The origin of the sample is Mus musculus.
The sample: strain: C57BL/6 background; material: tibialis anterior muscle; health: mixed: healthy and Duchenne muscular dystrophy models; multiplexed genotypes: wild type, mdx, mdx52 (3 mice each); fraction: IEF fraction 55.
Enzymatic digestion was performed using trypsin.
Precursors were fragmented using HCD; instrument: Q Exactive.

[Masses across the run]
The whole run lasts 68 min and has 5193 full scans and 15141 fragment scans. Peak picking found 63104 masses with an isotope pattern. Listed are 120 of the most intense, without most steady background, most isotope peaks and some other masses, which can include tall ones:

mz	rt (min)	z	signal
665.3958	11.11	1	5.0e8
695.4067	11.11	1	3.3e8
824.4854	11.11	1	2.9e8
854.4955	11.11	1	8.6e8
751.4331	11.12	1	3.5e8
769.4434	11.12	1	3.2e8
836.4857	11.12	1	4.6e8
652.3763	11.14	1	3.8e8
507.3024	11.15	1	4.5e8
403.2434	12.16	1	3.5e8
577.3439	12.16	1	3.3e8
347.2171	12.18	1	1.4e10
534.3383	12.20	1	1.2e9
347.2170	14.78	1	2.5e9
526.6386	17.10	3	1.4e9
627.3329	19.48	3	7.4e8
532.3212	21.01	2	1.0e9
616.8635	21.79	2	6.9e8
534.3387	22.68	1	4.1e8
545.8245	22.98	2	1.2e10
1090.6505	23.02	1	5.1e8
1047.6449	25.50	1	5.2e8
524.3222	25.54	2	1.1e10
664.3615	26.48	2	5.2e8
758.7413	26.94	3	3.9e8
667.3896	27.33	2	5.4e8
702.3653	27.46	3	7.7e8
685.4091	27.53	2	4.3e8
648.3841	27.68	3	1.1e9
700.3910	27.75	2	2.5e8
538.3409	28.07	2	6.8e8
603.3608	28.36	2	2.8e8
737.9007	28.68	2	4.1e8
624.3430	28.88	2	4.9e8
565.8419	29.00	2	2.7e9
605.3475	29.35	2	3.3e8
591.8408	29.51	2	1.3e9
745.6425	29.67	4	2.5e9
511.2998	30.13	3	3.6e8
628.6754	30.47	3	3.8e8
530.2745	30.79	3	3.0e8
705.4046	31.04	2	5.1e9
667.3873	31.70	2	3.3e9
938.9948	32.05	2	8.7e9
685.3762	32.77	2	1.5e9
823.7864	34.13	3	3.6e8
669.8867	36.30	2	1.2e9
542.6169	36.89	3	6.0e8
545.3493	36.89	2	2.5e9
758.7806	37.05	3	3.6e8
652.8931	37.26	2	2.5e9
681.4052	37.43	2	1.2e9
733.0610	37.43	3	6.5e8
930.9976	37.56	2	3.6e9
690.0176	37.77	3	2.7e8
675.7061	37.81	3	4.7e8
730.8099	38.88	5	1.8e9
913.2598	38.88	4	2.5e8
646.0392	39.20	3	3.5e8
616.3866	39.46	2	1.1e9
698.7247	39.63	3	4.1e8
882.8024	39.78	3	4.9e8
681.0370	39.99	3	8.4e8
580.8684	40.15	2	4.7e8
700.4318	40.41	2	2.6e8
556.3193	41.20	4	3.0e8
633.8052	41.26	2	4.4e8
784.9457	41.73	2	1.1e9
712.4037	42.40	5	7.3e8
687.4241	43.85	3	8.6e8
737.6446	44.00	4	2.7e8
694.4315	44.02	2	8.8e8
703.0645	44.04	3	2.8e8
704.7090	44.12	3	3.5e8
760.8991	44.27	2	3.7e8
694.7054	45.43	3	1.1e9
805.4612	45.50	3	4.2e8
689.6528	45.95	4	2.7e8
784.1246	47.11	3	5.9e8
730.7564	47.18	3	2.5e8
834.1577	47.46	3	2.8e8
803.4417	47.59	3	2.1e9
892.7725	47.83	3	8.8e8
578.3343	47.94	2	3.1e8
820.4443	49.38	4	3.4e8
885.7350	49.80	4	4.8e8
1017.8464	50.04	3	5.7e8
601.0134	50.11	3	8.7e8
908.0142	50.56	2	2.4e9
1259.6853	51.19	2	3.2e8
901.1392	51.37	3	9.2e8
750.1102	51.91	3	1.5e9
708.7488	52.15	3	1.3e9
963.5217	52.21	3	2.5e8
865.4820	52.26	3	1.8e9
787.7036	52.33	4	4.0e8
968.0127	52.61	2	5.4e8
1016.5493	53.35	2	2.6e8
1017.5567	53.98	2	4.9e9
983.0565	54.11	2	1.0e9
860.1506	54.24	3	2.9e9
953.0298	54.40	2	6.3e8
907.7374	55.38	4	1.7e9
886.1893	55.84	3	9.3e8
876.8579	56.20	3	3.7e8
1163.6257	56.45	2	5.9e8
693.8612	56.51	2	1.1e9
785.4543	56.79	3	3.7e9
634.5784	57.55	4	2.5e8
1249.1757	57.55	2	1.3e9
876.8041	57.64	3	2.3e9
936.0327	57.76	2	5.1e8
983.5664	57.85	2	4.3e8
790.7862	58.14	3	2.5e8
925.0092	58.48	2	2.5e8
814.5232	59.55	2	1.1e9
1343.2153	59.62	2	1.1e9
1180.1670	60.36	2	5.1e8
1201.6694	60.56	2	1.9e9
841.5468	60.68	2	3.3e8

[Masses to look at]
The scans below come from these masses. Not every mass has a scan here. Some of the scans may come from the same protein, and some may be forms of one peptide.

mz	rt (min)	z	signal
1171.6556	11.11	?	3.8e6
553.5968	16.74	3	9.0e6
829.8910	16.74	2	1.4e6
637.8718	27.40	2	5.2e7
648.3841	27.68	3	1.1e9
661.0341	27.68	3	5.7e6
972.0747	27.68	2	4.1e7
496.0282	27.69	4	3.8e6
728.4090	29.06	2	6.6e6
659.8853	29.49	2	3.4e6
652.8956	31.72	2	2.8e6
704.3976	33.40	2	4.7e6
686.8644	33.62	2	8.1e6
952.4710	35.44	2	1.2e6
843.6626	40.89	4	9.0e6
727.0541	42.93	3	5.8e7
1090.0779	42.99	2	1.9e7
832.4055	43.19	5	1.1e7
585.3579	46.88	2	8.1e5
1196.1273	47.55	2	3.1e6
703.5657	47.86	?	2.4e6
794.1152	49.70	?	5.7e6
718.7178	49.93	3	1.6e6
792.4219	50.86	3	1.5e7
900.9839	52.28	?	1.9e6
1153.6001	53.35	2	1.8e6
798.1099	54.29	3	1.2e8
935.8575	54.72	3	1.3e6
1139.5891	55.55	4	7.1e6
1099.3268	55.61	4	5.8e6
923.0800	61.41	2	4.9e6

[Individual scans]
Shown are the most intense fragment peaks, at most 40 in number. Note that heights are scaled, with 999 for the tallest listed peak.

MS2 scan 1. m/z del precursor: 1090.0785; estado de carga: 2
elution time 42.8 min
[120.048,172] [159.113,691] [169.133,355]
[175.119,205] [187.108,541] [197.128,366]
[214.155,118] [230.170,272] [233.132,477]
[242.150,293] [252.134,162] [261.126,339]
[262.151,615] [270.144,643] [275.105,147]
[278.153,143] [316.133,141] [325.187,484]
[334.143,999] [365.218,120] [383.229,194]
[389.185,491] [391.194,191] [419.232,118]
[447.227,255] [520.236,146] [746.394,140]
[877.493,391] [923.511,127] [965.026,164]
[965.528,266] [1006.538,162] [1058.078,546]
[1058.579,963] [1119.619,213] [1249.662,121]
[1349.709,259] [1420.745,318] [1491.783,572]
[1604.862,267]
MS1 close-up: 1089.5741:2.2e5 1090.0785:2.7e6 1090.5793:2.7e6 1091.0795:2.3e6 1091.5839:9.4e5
Likeliest peptide: SVM(ox)LQIAATELEK(tmt)EESR - very high, 99%
From: Troponin I, fast skeletal muscle (Tnni2, P13412)
Fragment matches: 159.113 a2 | 175.119 y1 | 187.108 b2 | 214.155 internal-LQ-CO | 230.170 intact tag | 233.132 internal-M(ox)L-CO | 242.150 internal-LQ | 261.126 internal-M(ox)L | 262.151 y2 | 270.144 b3-CH4SO | 316.133 b3-H2O | 334.143 b3 | 383.229 b4-CH4SO | 389.185 internal-M(ox)LQ | 391.194 y3 | 419.232 a4 | 447.227 b4 | 520.236 y4 | 746.394 y11^2+ | 877.493 y5 | 923.511 y14^2+ | 1006.538 y6 | 1058.078 parent-CH4SO^2+ | 1058.579 parent-CH4SO^2+ isotope | 1119.619 y7 | 1349.709 y9 | 1420.745 y10 | 1491.783 y11 | 1604.862 y12

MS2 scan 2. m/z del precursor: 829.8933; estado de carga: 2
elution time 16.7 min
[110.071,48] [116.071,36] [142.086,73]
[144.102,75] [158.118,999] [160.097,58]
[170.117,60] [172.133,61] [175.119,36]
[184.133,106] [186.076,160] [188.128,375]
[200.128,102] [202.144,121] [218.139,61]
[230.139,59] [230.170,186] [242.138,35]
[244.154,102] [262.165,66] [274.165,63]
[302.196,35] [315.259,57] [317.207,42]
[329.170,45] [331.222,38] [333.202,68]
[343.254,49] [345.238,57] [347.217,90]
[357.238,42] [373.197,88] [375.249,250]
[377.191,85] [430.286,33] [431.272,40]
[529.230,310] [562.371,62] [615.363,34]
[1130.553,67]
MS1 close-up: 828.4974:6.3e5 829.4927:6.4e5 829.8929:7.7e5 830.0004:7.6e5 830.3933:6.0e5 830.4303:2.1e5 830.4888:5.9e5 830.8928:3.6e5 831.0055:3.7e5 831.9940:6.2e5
Likeliest peptide: (tmt)-LSQGAAEEDHGC(cam)R - high, 90%
From: C-type mannose receptor 2 (Mrc2, Q64449)
Fragment matches: 110.071 H immonium | 175.119 y1 | 230.170 intact tag | 315.259 a1 | 343.254 b1 | 430.286 b2 | 529.230 y4 | 615.363 b4 | 1130.553 b9

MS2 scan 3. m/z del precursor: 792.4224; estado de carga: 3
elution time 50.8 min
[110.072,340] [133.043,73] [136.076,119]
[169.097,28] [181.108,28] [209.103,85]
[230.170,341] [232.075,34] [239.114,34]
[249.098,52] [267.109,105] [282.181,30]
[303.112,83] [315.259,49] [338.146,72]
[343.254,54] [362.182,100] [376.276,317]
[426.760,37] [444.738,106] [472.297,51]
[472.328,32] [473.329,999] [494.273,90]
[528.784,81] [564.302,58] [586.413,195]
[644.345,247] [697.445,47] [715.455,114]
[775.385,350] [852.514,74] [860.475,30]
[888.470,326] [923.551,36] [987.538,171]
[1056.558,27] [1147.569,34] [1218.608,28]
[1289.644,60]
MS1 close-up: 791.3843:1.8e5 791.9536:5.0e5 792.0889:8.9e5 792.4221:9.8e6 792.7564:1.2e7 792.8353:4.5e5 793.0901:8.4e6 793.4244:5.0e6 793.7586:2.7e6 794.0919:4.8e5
Likeliest peptide: (tmt)-IEGDMIVC(cam)AAYAHELPK(tmt) - very high, 99%
From: Large ribosomal subunit protein uL18 (Rpl5, P47962)
Fragment matches: 110.072 H immonium | 133.043 C(cam) immonium | 136.076 Y immonium | 181.108 internal-AH-CO | 209.103 internal-AH | 230.170 intact tag | 232.075 internal-C(cam)A | 239.114 internal-HE-CO | 249.098 internal-HE-H2O | 267.109 internal-HE | 303.112 internal-C(cam)AA | 315.259 a1 | 338.146 internal-AHE | 343.254 b1 | 376.276 y1 | 426.760 y5^2+ | 472.297 b2 | 473.329 y2 | 586.413 y3 | 644.345 b4 | 697.445 y4-H2O | 715.455 y4 | 775.385 b5 | 852.514 y5 | 860.475 a6 | 888.470 b6 | 923.551 y6 | 987.538 b7 | 1147.569 b8 | 1218.608 b9 | 1289.644 b10

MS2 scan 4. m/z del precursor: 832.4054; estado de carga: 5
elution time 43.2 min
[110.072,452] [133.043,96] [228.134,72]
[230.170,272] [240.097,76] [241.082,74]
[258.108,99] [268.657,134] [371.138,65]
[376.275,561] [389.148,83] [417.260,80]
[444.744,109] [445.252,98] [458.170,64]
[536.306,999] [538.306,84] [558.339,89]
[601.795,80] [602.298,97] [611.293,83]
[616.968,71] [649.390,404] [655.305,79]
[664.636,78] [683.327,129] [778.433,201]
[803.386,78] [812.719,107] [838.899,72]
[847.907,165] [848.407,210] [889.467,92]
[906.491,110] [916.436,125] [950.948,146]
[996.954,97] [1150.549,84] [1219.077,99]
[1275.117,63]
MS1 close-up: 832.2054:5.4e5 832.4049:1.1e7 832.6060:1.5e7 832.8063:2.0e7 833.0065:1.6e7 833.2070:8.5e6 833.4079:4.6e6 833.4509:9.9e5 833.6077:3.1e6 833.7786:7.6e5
Likeliest peptide: (tmt)-RESEK(succ)ENYLSEHC(cam)PPLHIP(ox)GSMSEVQELC(cam)K(tmt) - very low, 25%; alternatively (tmt)-RESEK(succ)ENYLSEHC(cam)PPLHIPGSM(ox)SEVQELC(cam)K(tmt) - very low, 10%; alternatively anything else - moderate, 65%
The peaks do not settle the modification site.
From: Troponin I, fast skeletal muscle (Tnni2, P13412), if the peptide is right
Fragment matches (top candidate): 110.072 H immonium | 133.043 C(cam) immonium | 228.134 internal-VQ | 230.170 intact tag | 240.097 internal-QE-H2O | 258.108 internal-QE | 268.657 y2^2+ | 376.275 y1 | 389.148 internal-P(ox)GSM | 444.744 y5-H2O^2+ | 445.252 internal-PPLH | 536.306 y2 | 558.339 internal-PPLHI | 601.795 b7^2+ | 602.298 b7^2+ isotope | 611.293 b12^3+ | 649.390 y3 | 664.636 b13^3+ | 683.327 b8^2+ | 778.433 y4 | 812.719 b17^3+ | 838.899 b11-H2O^2+ | 847.907 b11^2+ | 848.407 b11^2+ isotope | 889.467 y5-NH3 | 906.491 y5 | 916.436 b12^2+ | 1275.117 b18^2+

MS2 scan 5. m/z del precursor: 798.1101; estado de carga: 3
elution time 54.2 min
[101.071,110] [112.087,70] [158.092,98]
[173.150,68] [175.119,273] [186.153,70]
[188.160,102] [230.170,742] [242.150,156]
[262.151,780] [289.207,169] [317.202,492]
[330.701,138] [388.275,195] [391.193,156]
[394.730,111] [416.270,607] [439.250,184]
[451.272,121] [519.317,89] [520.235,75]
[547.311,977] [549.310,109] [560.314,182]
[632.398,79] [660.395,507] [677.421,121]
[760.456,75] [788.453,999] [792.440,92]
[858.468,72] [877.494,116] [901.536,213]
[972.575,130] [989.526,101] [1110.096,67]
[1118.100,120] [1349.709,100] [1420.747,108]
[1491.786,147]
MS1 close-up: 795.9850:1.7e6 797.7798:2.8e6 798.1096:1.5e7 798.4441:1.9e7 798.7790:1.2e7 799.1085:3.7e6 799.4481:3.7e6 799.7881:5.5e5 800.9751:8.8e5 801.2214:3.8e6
Compared with scan 1, the neutral mass is about 213.17 Da heavier. The peaks in common include that scan's y1, y2, y3, y4, y5, y9, y10 and y11. Moved by the same mass: that scan's b3 to 547.311, b4 to 660.395.
Likeliest peptide: (tmt)-SVMLQIAATELEK(tmt)EESR - very high, 99%
From: Troponin I, fast skeletal muscle (Tnni2, P13412)
Fragment matches: 101.071 Q immonium | 112.087 R-NH3 immonium | 158.092 y1-NH3 | 175.119 y1 | 230.170 intact tag | 242.150 internal-LQ | 262.151 y2 | 289.207 a1 | 317.202 b1 | 388.275 a2 | 391.193 y3 | 416.270 b2 | 439.250 y5^2+ | 519.317 a3 | 520.235 y4 | 547.311 b3 | 560.314 y7^2+ | 632.398 a4 | 660.395 b4 | 760.456 a5 | 788.453 b5 | 792.440 parent-NH3^3+ | 877.494 y5 | 901.536 b6 | 972.575 b7 | 1349.709 y9 | 1420.747 y10 | 1491.786 y11

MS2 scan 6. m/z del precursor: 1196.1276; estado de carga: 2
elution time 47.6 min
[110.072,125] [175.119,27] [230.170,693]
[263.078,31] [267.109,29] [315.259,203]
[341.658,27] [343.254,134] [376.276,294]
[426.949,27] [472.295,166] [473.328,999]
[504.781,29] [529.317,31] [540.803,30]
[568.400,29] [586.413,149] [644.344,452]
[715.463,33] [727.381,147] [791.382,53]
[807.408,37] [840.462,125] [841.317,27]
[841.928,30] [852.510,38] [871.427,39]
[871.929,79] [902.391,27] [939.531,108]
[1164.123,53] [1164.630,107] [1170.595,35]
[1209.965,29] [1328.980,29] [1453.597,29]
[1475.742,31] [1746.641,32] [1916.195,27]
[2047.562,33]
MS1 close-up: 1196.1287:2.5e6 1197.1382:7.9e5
Against scan 3, this peptide measures about 16.00 Da heavier. Recurring here: scan 3's b1, b2, b4, y1, y2, y3 and y5. Shifted by that mass: scan 3's b5 to 791.382.
Likeliest peptide: (tmt)-IEGDM(ox)IVC(cam)AAYAHELPK(tmt) - very high, 99%
From: Large ribosomal subunit protein uL18 (Rpl5, P47962)
Fragment matches: 110.072 H immonium | 230.170 intact tag | 267.109 internal-HE | 315.259 a1 | 343.254 b1 | 376.276 y1 | 472.295 b2 | 473.328 y2 | 529.317 b3 | 568.400 y3-H2O | 586.413 y3 | 644.344 b4 | 727.381 b5-CH4SO | 791.382 b5 | 840.462 b6-CH4SO | 852.510 y5 | 939.531 b7-CH4SO | 1164.123 parent-CH4SO^2+ | 1164.630 parent-CH4SO^2+ isotope | 1170.595 b9-CH4SO | 1475.742 b12-CH4SO

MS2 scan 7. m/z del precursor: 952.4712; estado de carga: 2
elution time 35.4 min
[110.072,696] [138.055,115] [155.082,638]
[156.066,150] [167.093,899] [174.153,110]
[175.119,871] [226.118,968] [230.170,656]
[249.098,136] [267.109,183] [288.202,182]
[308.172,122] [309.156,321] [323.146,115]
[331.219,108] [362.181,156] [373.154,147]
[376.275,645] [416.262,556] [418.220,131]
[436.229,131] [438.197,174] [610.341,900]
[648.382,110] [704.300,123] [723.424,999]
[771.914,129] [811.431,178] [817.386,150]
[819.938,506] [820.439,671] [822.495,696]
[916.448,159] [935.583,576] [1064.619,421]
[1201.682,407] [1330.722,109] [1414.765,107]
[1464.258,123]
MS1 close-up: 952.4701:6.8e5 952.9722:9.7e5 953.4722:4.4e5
Likeliest peptide: not identified

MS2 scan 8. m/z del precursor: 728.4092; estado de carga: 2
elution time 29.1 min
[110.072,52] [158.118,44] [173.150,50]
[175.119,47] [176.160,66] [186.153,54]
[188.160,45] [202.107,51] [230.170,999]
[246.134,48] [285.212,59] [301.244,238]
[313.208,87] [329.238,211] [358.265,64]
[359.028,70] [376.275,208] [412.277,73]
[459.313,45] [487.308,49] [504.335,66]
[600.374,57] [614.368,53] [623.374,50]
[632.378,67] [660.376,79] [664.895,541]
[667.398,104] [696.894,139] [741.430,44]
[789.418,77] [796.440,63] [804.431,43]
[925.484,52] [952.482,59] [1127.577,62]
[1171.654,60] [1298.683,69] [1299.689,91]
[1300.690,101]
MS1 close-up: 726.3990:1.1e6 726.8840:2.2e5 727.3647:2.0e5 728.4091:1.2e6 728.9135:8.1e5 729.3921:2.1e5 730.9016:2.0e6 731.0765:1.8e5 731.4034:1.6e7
Likeliest peptide: (tmt)-VTTEEYQK(tmt) - very high, 99%
From: MICOS complex subunit Mic19 (Chchd3, Q9CRB9)
Fragment matches: 230.170 intact tag | 301.244 a1 | 329.238 b1 | 358.265 y1-H2O | 376.275 y1 | 412.277 b2-H2O | 487.308 y2-NH3 | 504.335 y2 | 632.378 a4 | 660.376 b4 | 667.398 y3 | 789.418 b5 | 796.440 y4 | 925.484 y5 | 952.482 b6 | 1127.577 y7

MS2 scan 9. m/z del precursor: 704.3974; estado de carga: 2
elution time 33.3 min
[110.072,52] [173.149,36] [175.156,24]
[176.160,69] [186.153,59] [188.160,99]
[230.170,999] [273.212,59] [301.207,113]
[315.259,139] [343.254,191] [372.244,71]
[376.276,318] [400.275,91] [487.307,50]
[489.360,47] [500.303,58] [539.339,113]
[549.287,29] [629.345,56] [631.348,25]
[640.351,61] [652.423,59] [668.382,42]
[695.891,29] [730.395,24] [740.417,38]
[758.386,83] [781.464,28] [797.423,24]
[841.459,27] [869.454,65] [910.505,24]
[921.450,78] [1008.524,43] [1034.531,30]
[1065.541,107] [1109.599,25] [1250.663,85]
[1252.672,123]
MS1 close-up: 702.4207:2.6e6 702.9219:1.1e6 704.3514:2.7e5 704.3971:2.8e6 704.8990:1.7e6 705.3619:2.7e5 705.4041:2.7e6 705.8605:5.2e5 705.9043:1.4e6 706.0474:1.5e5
Likeliest peptide: (tmt)-LGPNEQ(deam)YK(tmt) - very high, 99%
From: Cytochrome c oxidase subunit NDUFA4 (Ndufa4, Q62425)
Fragment matches: 230.170 intact tag | 315.259 a1 | 343.254 b1 | 376.276 y1 | 400.275 b2 | 539.339 y2 | 668.382 y3 | 740.417 b5 | 797.423 y4 | 841.459 a6 | 869.454 b6 | 1008.524 y6 | 1065.541 y7

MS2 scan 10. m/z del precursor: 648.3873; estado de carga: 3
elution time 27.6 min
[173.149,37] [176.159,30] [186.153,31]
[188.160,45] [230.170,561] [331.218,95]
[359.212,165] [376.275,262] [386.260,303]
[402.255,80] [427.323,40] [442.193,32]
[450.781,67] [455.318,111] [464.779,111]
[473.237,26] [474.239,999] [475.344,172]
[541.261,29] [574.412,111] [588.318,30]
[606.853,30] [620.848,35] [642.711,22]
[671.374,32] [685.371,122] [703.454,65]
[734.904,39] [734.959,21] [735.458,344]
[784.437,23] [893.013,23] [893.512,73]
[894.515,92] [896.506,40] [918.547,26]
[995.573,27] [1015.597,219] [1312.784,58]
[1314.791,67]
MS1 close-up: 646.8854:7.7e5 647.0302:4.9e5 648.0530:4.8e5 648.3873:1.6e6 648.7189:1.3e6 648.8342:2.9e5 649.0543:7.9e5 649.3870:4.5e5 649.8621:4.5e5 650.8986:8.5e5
Likeliest peptide: (tmt)-EDPK(tmt)PSQEVVK(tmt) - very high, 99%
From: Histone-lysine N-methyltransferase Smyd1 (Smyd1, P97443)
Fragment matches: 230.170 intact tag | 331.218 a1 | 359.212 b1 | 376.275 y1 | 427.323 internal-PK(tmt)-CO | 442.193 internal-PSQE | 455.318 internal-PK(tmt) | 464.779 b4^2+ | 474.239 b2 | 475.344 y2 | 541.261 internal-PSQEV | 574.412 y3 | 620.848 b7^2+ | 642.711 parent-NH3^3+ | 685.371 b8^2+ | 703.454 y4 | 734.904 b9^2+ | 735.458 y9^2+ | 784.437 b10^2+ | 896.506 internal-PK(tmt)PSQE | 918.547 y6 | 1015.597 y7

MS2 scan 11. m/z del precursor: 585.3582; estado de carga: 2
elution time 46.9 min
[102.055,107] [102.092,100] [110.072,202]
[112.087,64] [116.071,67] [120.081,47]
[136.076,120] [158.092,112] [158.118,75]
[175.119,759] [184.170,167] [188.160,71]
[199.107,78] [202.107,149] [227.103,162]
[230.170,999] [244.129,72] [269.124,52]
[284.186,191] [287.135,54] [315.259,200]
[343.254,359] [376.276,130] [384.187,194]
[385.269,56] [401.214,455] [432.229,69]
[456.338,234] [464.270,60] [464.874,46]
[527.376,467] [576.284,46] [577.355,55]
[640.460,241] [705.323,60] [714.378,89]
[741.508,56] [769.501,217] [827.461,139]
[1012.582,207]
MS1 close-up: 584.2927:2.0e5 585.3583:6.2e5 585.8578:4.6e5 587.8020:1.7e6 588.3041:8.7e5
Likeliest peptide: (tmt)-LLALEPER - very high, 99%
From: Serine/threonine-protein kinase SBK1 (Sbk1, Q8QZX0)
Fragment matches: 102.055 E immonium | 112.087 R-NH3 immonium | 158.092 y1-NH3 | 175.119 y1 | 199.107 internal-EP-CO | 227.103 internal-EP | 230.170 intact tag | 287.135 y2-NH3 | 315.259 a1 | 343.254 b1 | 384.187 y3-NH3 | 401.214 y3 | 456.338 b2 | 527.376 b3 | 640.460 b4 | 714.378 y6 | 741.508 a5 | 769.501 b5 | 827.461 y7

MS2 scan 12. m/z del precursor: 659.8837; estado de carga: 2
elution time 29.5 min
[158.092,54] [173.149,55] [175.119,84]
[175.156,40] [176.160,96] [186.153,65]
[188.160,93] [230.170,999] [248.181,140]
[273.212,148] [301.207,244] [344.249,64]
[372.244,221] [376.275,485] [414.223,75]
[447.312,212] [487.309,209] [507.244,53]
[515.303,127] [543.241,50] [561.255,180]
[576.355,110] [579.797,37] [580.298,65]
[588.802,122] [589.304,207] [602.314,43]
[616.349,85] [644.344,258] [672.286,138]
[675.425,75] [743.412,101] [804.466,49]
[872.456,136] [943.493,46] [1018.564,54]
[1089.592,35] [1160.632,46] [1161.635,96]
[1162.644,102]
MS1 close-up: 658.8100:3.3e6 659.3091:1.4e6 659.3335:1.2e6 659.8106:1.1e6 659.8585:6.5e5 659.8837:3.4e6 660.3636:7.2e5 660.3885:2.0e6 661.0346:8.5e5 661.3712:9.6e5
Likeliest peptide: (tmt)-AAE(me)EVEAK(tmt) - high, 90%
From: MICOS complex subunit Mic19 (Chchd3, Q9CRB9)
Fragment matches: 230.170 intact tag | 273.212 a1 | 301.207 b1 | 344.249 a2 | 372.244 b2 | 376.275 y1 | 447.312 y2 | 487.309 a3 | 515.303 b3 | 576.355 y3 | 616.349 a4 | 644.344 b4 | 675.425 y4 | 743.412 b5 | 804.466 y5 | 872.456 b6 | 943.493 b7 | 1018.564 y7

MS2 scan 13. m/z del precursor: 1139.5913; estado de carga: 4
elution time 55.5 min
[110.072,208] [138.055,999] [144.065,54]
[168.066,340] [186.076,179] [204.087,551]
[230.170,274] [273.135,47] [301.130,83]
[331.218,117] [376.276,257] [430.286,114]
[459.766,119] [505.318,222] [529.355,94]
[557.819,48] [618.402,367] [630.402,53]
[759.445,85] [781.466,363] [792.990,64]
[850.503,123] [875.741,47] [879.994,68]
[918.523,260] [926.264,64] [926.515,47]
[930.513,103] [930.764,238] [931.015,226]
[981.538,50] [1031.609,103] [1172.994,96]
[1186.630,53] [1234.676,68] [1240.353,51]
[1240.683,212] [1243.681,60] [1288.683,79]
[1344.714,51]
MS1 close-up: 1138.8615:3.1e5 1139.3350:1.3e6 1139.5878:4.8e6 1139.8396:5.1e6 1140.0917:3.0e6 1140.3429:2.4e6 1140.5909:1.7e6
Likeliest peptide: unassigned

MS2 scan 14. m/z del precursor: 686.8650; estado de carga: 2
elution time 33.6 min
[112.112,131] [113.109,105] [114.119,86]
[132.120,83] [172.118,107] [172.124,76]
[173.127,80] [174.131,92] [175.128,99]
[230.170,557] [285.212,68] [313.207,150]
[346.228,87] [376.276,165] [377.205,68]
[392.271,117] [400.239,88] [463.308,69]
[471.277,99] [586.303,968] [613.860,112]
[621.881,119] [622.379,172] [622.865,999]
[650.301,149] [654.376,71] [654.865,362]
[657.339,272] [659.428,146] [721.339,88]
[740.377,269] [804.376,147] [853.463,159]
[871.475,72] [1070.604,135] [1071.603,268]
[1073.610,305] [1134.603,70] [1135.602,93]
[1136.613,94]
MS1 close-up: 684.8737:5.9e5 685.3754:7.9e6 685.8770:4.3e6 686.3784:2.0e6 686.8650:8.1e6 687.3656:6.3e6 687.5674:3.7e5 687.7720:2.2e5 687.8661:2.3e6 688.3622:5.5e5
Likeliest peptide: (tmt)-M(ox)SADAM(diox)LK(tmt) - low, 40%; alternatively anything else - low, 60%
From: Troponin I, fast skeletal muscle (Tnni2, P13412), if the peptide is right
Fragment matches: 230.170 intact tag | 376.276 y1 | 377.205 b1 | 400.239 b2-CH4SO | 471.277 b3-CH4SO | 586.303 b4-CH4SO | 650.301 b4 | 654.865 parent-CH4SO^2+ | 657.339 b5-CH4SO | 721.339 b5

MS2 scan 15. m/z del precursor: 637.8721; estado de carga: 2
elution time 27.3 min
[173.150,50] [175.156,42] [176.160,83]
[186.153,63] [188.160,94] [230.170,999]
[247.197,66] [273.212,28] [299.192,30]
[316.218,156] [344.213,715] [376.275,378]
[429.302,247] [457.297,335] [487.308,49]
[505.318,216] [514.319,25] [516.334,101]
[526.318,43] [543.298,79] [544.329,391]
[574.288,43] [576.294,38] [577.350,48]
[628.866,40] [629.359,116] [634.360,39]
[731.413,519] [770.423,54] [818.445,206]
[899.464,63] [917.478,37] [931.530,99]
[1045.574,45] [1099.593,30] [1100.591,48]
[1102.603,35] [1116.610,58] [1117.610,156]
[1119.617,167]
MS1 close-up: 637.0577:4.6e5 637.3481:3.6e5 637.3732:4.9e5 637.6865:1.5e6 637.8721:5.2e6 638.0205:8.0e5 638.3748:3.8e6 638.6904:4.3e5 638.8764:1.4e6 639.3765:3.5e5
Likeliest peptide: (tmt)-NLSPEEK(tmt) - high, 85%; alternatively (tmt)-NISPEEK(tmt) - very low, 15%
These differ only by I and L, which have the same mass.
From: Transcription factor A, mitochondrial (Tfam, P40630) (or a close relative)
Fragment matches (top candidate): 230.170 intact tag | 316.218 a1 | 344.213 b1 | 376.275 y1 | 429.302 a2 | 457.297 b2 | 487.308 y2-H2O | 505.318 y2 | 516.334 a3 | 526.318 b3-H2O | 544.329 b3 | 628.866 parent-H2O^2+ | 629.359 parent-NH3^2+ | 634.360 y3 | 731.413 y4 | 770.423 b5 | 818.445 y5 | 899.464 b6 | 931.530 y6

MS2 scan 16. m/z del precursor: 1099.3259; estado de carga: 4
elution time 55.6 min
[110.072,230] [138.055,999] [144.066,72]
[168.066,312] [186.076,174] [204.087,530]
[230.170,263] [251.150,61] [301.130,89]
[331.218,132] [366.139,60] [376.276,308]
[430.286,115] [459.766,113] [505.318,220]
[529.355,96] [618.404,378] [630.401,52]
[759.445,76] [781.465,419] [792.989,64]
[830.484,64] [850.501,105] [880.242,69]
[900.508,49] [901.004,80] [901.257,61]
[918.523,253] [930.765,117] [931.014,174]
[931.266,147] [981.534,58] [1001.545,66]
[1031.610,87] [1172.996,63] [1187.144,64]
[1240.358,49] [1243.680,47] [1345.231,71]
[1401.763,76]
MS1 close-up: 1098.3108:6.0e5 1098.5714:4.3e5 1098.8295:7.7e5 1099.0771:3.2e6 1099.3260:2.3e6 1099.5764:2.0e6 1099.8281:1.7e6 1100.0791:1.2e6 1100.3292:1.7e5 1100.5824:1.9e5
Likeliest peptide: none found

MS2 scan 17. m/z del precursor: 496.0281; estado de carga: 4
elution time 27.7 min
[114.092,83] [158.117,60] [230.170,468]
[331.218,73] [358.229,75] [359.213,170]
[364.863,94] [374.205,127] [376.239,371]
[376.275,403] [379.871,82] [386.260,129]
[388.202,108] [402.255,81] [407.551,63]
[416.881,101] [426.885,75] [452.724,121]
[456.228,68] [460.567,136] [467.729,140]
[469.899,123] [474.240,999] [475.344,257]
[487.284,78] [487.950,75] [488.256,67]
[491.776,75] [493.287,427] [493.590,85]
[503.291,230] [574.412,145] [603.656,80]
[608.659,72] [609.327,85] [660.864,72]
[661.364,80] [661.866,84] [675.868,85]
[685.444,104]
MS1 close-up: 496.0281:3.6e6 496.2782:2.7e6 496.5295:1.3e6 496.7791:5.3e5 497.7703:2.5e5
Against scan 10, this peptide measures about 37.94 Da heavier. The peaks in common include that scan's b1, b2, y1, y2 and y3.
Likeliest peptide: (tmt)-EDPK(tmt)PSQEVVK(tmt) plus a calcium ion in place of two protons (+37.947 Da), site not determined - high, 90%
From: Histone-lysine N-methyltransferase Smyd1 (Smyd1, P97443)
Fragment matches: 230.170 intact tag | 331.218 a1 | 359.213 b1 | 376.275 y1 | 456.228 b2-H2O | 474.240 b2 | 475.344 y2 | 491.776 parent-NH3^4+ | 503.291 y9^3+ | 574.412 y3

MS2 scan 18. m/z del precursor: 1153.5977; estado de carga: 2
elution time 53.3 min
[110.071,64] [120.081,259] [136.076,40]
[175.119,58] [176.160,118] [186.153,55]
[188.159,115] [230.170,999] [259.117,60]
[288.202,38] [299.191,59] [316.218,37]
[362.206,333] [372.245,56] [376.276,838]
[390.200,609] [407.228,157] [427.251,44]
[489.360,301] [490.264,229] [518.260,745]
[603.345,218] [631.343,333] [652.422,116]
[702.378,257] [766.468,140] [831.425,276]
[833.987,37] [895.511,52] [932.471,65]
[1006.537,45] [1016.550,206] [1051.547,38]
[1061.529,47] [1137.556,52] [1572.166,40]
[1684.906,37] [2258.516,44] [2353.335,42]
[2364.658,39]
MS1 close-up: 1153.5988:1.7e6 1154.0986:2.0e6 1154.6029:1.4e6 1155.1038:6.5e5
Likeliest peptide: (tmt)-C(cam)QIAETFGFQENYIK(tmt) - very high, 99%
From: NEDD8 ultimate buster 1 (Nub1, P54729)
Fragment matches: 120.081 F immonium | 136.076 Y immonium | 230.170 intact tag | 362.206 a1 | 376.276 y1 | 390.200 b1 | 489.360 y2 | 490.264 a2 | 518.260 b2 | 603.345 a3 | 631.343 b3 | 652.422 y3 | 702.378 b4 | 766.468 y4 | 831.425 b5 | 895.511 y5 | 932.471 b6 | 1006.537 y6-NH3 | 1061.529 b7-H2O

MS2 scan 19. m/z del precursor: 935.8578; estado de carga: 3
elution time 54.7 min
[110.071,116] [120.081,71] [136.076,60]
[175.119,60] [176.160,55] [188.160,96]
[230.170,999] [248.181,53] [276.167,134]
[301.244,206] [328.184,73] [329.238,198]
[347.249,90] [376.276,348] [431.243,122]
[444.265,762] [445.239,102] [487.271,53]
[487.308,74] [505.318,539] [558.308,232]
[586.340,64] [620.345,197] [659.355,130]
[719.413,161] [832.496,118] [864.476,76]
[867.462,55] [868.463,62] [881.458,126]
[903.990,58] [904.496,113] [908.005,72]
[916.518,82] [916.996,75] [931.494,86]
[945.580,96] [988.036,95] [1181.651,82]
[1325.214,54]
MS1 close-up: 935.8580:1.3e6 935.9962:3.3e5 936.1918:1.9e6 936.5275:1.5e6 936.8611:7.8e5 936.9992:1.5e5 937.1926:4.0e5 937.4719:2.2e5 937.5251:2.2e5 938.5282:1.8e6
Likeliest peptide: (tmt)-VN(deam)TNYRPGLPFSGQVLLVDEK(tmt) - high, 95%
From: Pregnancy zone protein (Pzp, Q61838)
Fragment matches: 120.081 F immonium | 136.076 Y immonium | 230.170 intact tag | 301.244 a1 | 328.184 internal-LVD | 329.238 b1 | 376.276 y1 | 444.265 b2 | 487.308 y2-H2O | 505.318 y2 | 620.345 y3 | 659.355 b4 | 719.413 y4 | 832.496 y5 | 881.458 b14^2+ | 945.580 y6 | 1181.651 y19^2+

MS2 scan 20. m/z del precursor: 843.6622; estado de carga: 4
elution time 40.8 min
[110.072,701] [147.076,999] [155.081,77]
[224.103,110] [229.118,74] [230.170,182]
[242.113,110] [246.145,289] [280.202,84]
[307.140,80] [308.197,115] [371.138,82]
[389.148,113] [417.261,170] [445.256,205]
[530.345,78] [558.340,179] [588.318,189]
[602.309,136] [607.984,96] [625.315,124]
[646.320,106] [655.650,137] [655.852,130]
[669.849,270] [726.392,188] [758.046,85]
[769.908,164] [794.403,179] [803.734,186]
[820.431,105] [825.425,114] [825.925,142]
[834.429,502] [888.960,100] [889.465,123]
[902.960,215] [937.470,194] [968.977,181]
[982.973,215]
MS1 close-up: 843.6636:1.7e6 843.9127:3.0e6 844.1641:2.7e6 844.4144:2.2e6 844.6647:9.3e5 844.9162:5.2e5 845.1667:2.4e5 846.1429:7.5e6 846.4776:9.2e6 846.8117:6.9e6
Likeliest peptide: (tmt)-ESEK(tmt)ENYLSEHC(cam)PPLHIP(ox)GSMSEVQ - low, 60%; alternatively (tmt)-ESEK(tmt)ENYLSEHC(cam)PPLHIPGSM(ox)SEVQ - very low, 20%; alternatively anything else - very low, 20%
The peaks do not settle the modification site.
From: Troponin I, fast skeletal muscle (Tnni2, P13412), if the peptide is right
Fragment matches (top candidate): 110.072 H immonium | 147.076 y1 | 229.118 y2-NH3 | 230.170 intact tag | 246.145 y2 | 308.197 internal-PPL | 389.148 internal-P(ox)GSM | 445.256 internal-PPLH | 558.340 internal-PPLHI | 588.318 b6^2+ | 602.309 b11^3+ | 655.650 b12^3+ | 669.849 b7^2+ | 726.392 b8^2+ | 758.046 b15^3+ | 769.908 b9^2+ | 803.734 b16^3+ | 825.425 b10-H2O^2+ | 825.925 b10-H2O^2+ isotope | 834.429 b10^2+ | 902.960 b11^2+ | 982.973 b12^2+

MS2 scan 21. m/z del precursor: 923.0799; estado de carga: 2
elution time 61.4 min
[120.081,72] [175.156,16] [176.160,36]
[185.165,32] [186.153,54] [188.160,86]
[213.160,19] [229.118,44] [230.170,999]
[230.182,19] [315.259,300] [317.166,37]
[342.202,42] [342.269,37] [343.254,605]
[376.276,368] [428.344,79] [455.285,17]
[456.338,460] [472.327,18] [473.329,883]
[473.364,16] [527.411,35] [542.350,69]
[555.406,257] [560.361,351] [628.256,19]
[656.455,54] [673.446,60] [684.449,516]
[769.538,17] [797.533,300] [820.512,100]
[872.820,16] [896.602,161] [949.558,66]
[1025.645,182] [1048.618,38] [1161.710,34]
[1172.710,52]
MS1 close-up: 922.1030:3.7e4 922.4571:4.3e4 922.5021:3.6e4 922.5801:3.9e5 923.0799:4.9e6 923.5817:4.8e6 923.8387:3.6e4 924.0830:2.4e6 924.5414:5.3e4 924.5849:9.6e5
Likeliest peptide: (tmt)-IIVELVEFISPK(tmt) - very high, 99%
From: Peptide-N(4)-(N-acetyl-beta-glucosaminyl)asparagine amidase (Ngly1, Q9JI78)
Fragment matches: 120.081 F immonium | 185.165 internal-IV-CO | 213.160 internal-IV | 229.118 internal-VE | 230.170 intact tag | 315.259 a1 | 342.202 internal-IVE | 343.254 b1 | 376.276 y1 | 428.344 a2 | 455.285 internal-IVEL | 456.338 b2 | 473.329 y2 | 527.411 a3 | 542.350 y3-H2O | 555.406 b3 | 560.361 y3 | 656.455 a4 | 673.446 y4 | 684.449 b4 | 769.538 a5 | 797.533 b5 | 820.512 y5 | 896.602 b6 | 949.558 y6 | 1025.645 b7 | 1048.618 y7 | 1161.710 y8 | 1172.710 b8

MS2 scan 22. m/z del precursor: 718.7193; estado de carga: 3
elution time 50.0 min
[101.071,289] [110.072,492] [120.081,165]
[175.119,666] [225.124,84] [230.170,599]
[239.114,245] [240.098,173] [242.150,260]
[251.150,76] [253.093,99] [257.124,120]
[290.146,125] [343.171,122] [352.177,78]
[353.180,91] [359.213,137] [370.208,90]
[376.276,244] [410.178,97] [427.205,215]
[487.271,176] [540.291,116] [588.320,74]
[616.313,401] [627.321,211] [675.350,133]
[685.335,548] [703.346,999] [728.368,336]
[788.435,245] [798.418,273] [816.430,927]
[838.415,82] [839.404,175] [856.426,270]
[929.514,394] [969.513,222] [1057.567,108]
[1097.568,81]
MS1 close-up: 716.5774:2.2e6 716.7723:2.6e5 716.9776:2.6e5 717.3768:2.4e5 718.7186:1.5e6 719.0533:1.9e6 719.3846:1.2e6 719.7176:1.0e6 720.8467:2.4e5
Likeliest peptide: (tmt)-EQESIIQQLQTSLHDR - very high, 99%
From: Myomegalin (Pde4dip, Q80YT7)
Fragment matches: 101.071 Q immonium | 110.072 H immonium | 175.119 y1 | 230.170 intact tag | 242.150 internal-IQ | 251.150 internal-LH | 253.093 internal-HD | 257.124 internal-QQ | 290.146 y2 | 359.213 b1 | 370.208 internal-IQQ | 410.178 y3-NH3 | 427.205 y3 | 487.271 b2 | 540.291 y4 | 588.320 a3 | 616.313 b3 | 627.321 y5 | 675.350 a4 | 685.335 b4-H2O | 703.346 b4 | 728.368 y6 | 788.435 a5 | 798.418 b5-H2O | 816.430 b5 | 838.415 y7-H2O | 839.404 y7-NH3 | 856.426 y7 | 929.514 b6 | 969.513 y8 | 1057.567 b7 | 1097.568 y9

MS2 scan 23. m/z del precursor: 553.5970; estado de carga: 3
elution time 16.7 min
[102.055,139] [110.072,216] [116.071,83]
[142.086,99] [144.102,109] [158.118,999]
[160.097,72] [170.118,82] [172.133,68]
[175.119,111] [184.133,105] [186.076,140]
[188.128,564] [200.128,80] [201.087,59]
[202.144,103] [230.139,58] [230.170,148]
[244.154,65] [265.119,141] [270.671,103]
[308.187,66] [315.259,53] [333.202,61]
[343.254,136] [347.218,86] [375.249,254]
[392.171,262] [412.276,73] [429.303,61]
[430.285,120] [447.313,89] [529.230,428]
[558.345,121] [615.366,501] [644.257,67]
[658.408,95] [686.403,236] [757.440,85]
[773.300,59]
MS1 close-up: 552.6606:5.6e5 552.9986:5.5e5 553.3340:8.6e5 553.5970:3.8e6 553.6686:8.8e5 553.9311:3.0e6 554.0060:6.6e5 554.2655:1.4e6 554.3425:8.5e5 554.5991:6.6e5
Same neutral mass as scan 2, in a different charge state and at about the same time. Recurring here: scan 2's b1, b2, b4, y1 and y4.
Likeliest peptide: (tmt)-LSQGAAEEDHGC(cam)R - very high, 99%
From: C-type mannose receptor 2 (Mrc2, Q64449)
Fragment matches: 102.055 E immonium | 110.072 H immonium | 175.119 y1 | 201.087 internal-AE | 230.170 intact tag | 265.119 y4^2+ | 315.259 a1 | 343.254 b1 | 392.171 y3 | 412.276 b2-H2O | 430.285 b2 | 529.230 y4 | 558.345 b3 | 615.366 b4 | 644.257 y5 | 658.408 a5 | 686.403 b5 | 757.440 b6 | 773.300 y6

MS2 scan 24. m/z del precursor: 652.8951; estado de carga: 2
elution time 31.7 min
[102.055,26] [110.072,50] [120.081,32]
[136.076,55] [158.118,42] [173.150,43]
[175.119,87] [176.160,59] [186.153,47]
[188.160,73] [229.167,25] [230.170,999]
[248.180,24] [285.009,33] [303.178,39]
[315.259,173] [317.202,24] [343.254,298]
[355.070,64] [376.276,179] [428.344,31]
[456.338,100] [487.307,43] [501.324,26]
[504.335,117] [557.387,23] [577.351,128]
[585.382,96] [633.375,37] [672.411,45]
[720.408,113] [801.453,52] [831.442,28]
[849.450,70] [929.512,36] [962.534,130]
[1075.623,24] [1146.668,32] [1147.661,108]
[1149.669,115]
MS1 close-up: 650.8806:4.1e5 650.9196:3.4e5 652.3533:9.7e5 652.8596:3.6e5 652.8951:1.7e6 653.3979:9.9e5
Likeliest peptide: (tmt)-IIESEQK(tmt) - very high, 99%
From: Cytospin-A (Specc1l, Q2KN98)
Fragment matches: 102.055 E immonium | 230.170 intact tag | 315.259 a1 | 343.254 b1 | 376.276 y1 | 428.344 a2 | 456.338 b2 | 487.307 y2-NH3 | 504.335 y2 | 557.387 a3 | 585.382 b3 | 633.375 y3 | 672.411 b4 | 720.408 y4 | 801.453 b5 | 831.442 y5-H2O | 849.450 y5 | 929.512 b6 | 962.534 y6

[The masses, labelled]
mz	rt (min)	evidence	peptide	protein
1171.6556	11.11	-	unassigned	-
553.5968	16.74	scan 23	(tmt)-LSQGAAEEDHGC(cam)R	Mrc2
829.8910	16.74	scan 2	(tmt)-LSQGAAEEDHGC(cam)R	Mrc2
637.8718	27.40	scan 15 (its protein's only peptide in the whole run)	(tmt)-NLSPEEK(tmt)	Tfam (or a close relative) (rests on one peptide)
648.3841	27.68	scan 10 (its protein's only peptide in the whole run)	(tmt)-EDPK(tmt)PSQEVVK(tmt)	Smyd1 (rests on one peptide)
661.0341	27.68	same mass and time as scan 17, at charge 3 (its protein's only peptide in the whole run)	(tmt)-EDPK(tmt)PSQEVVK(tmt) and a calcium ion in place of two protons (+37.947 Da), position not fixed by the fragments	Smyd1 (rests on one peptide)
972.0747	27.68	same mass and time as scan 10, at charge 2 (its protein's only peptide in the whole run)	(tmt)-EDPK(tmt)PSQEVVK(tmt)	Smyd1 (rests on one peptide)
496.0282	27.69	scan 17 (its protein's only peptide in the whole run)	(tmt)-EDPK(tmt)PSQEVVK(tmt) plus a calcium ion in place of two protons (+37.947 Da), site not determined	Smyd1 (rests on one peptide)
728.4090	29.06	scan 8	(tmt)-VTTEEYQK(tmt)	Chchd3
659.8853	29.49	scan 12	(tmt)-AAE(me)EVEAK(tmt)	Chchd3
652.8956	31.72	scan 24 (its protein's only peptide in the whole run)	(tmt)-IIESEQK(tmt)	Specc1l (rests on one peptide)
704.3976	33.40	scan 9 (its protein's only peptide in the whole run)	(tmt)-LGPNEQ(deam)YK(tmt)	Ndufa4 (rests on one peptide)
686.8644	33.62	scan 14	(tmt)-M(ox)SADAM(diox)LK(tmt) (only a guess)	Tnni2, if the peptide is right
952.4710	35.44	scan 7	unassigned	-
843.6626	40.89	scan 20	(tmt)-ESEK(tmt)ENYLSEHC(cam)PPLHIP(ox)GSMSEVQ (uncertain)	Tnni2, if the peptide is right
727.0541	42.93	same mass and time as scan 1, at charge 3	SVM(ox)LQIAATELEK(tmt)EESR	Tnni2
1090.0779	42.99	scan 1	SVM(ox)LQIAATELEK(tmt)EESR	Tnni2
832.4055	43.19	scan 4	(tmt)-RESEK(succ)ENYLSEHC(cam)PPLHIP(ox)GSMSEVQELC(cam)K(tmt) (only a guess)	Tnni2, if the peptide is right
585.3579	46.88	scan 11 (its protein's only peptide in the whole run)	(tmt)-LLALEPER	Sbk1 (rests on one peptide)
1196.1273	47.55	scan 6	(tmt)-IEGDM(ox)IVC(cam)AAYAHELPK(tmt)	Rpl5
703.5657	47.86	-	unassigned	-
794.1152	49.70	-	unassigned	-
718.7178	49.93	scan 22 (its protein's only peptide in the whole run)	(tmt)-EQESIIQQLQTSLHDR	Pde4dip (rests on one peptide)
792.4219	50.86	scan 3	(tmt)-IEGDMIVC(cam)AAYAHELPK(tmt)	Rpl5
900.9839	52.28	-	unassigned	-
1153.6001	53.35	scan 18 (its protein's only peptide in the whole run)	(tmt)-C(cam)QIAETFGFQENYIK(tmt)	Nub1 (rests on one peptide)
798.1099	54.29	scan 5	(tmt)-SVMLQIAATELEK(tmt)EESR	Tnni2
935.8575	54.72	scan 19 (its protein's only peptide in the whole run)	(tmt)-VN(deam)TNYRPGLPFSGQVLLVDEK(tmt)	Pzp (rests on one peptide)
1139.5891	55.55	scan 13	unassigned	-
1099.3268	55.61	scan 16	unassigned	-
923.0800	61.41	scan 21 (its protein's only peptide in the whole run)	(tmt)-IIVELVEFISPK(tmt)	Ngly1 (rests on one peptide)

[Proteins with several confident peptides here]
- Scans 8 and 12: 2 peptides of MICOS complex subunit Mic19 (Chchd3, Q9CRB9). These scans cover residues 158-173 of its 227 residues.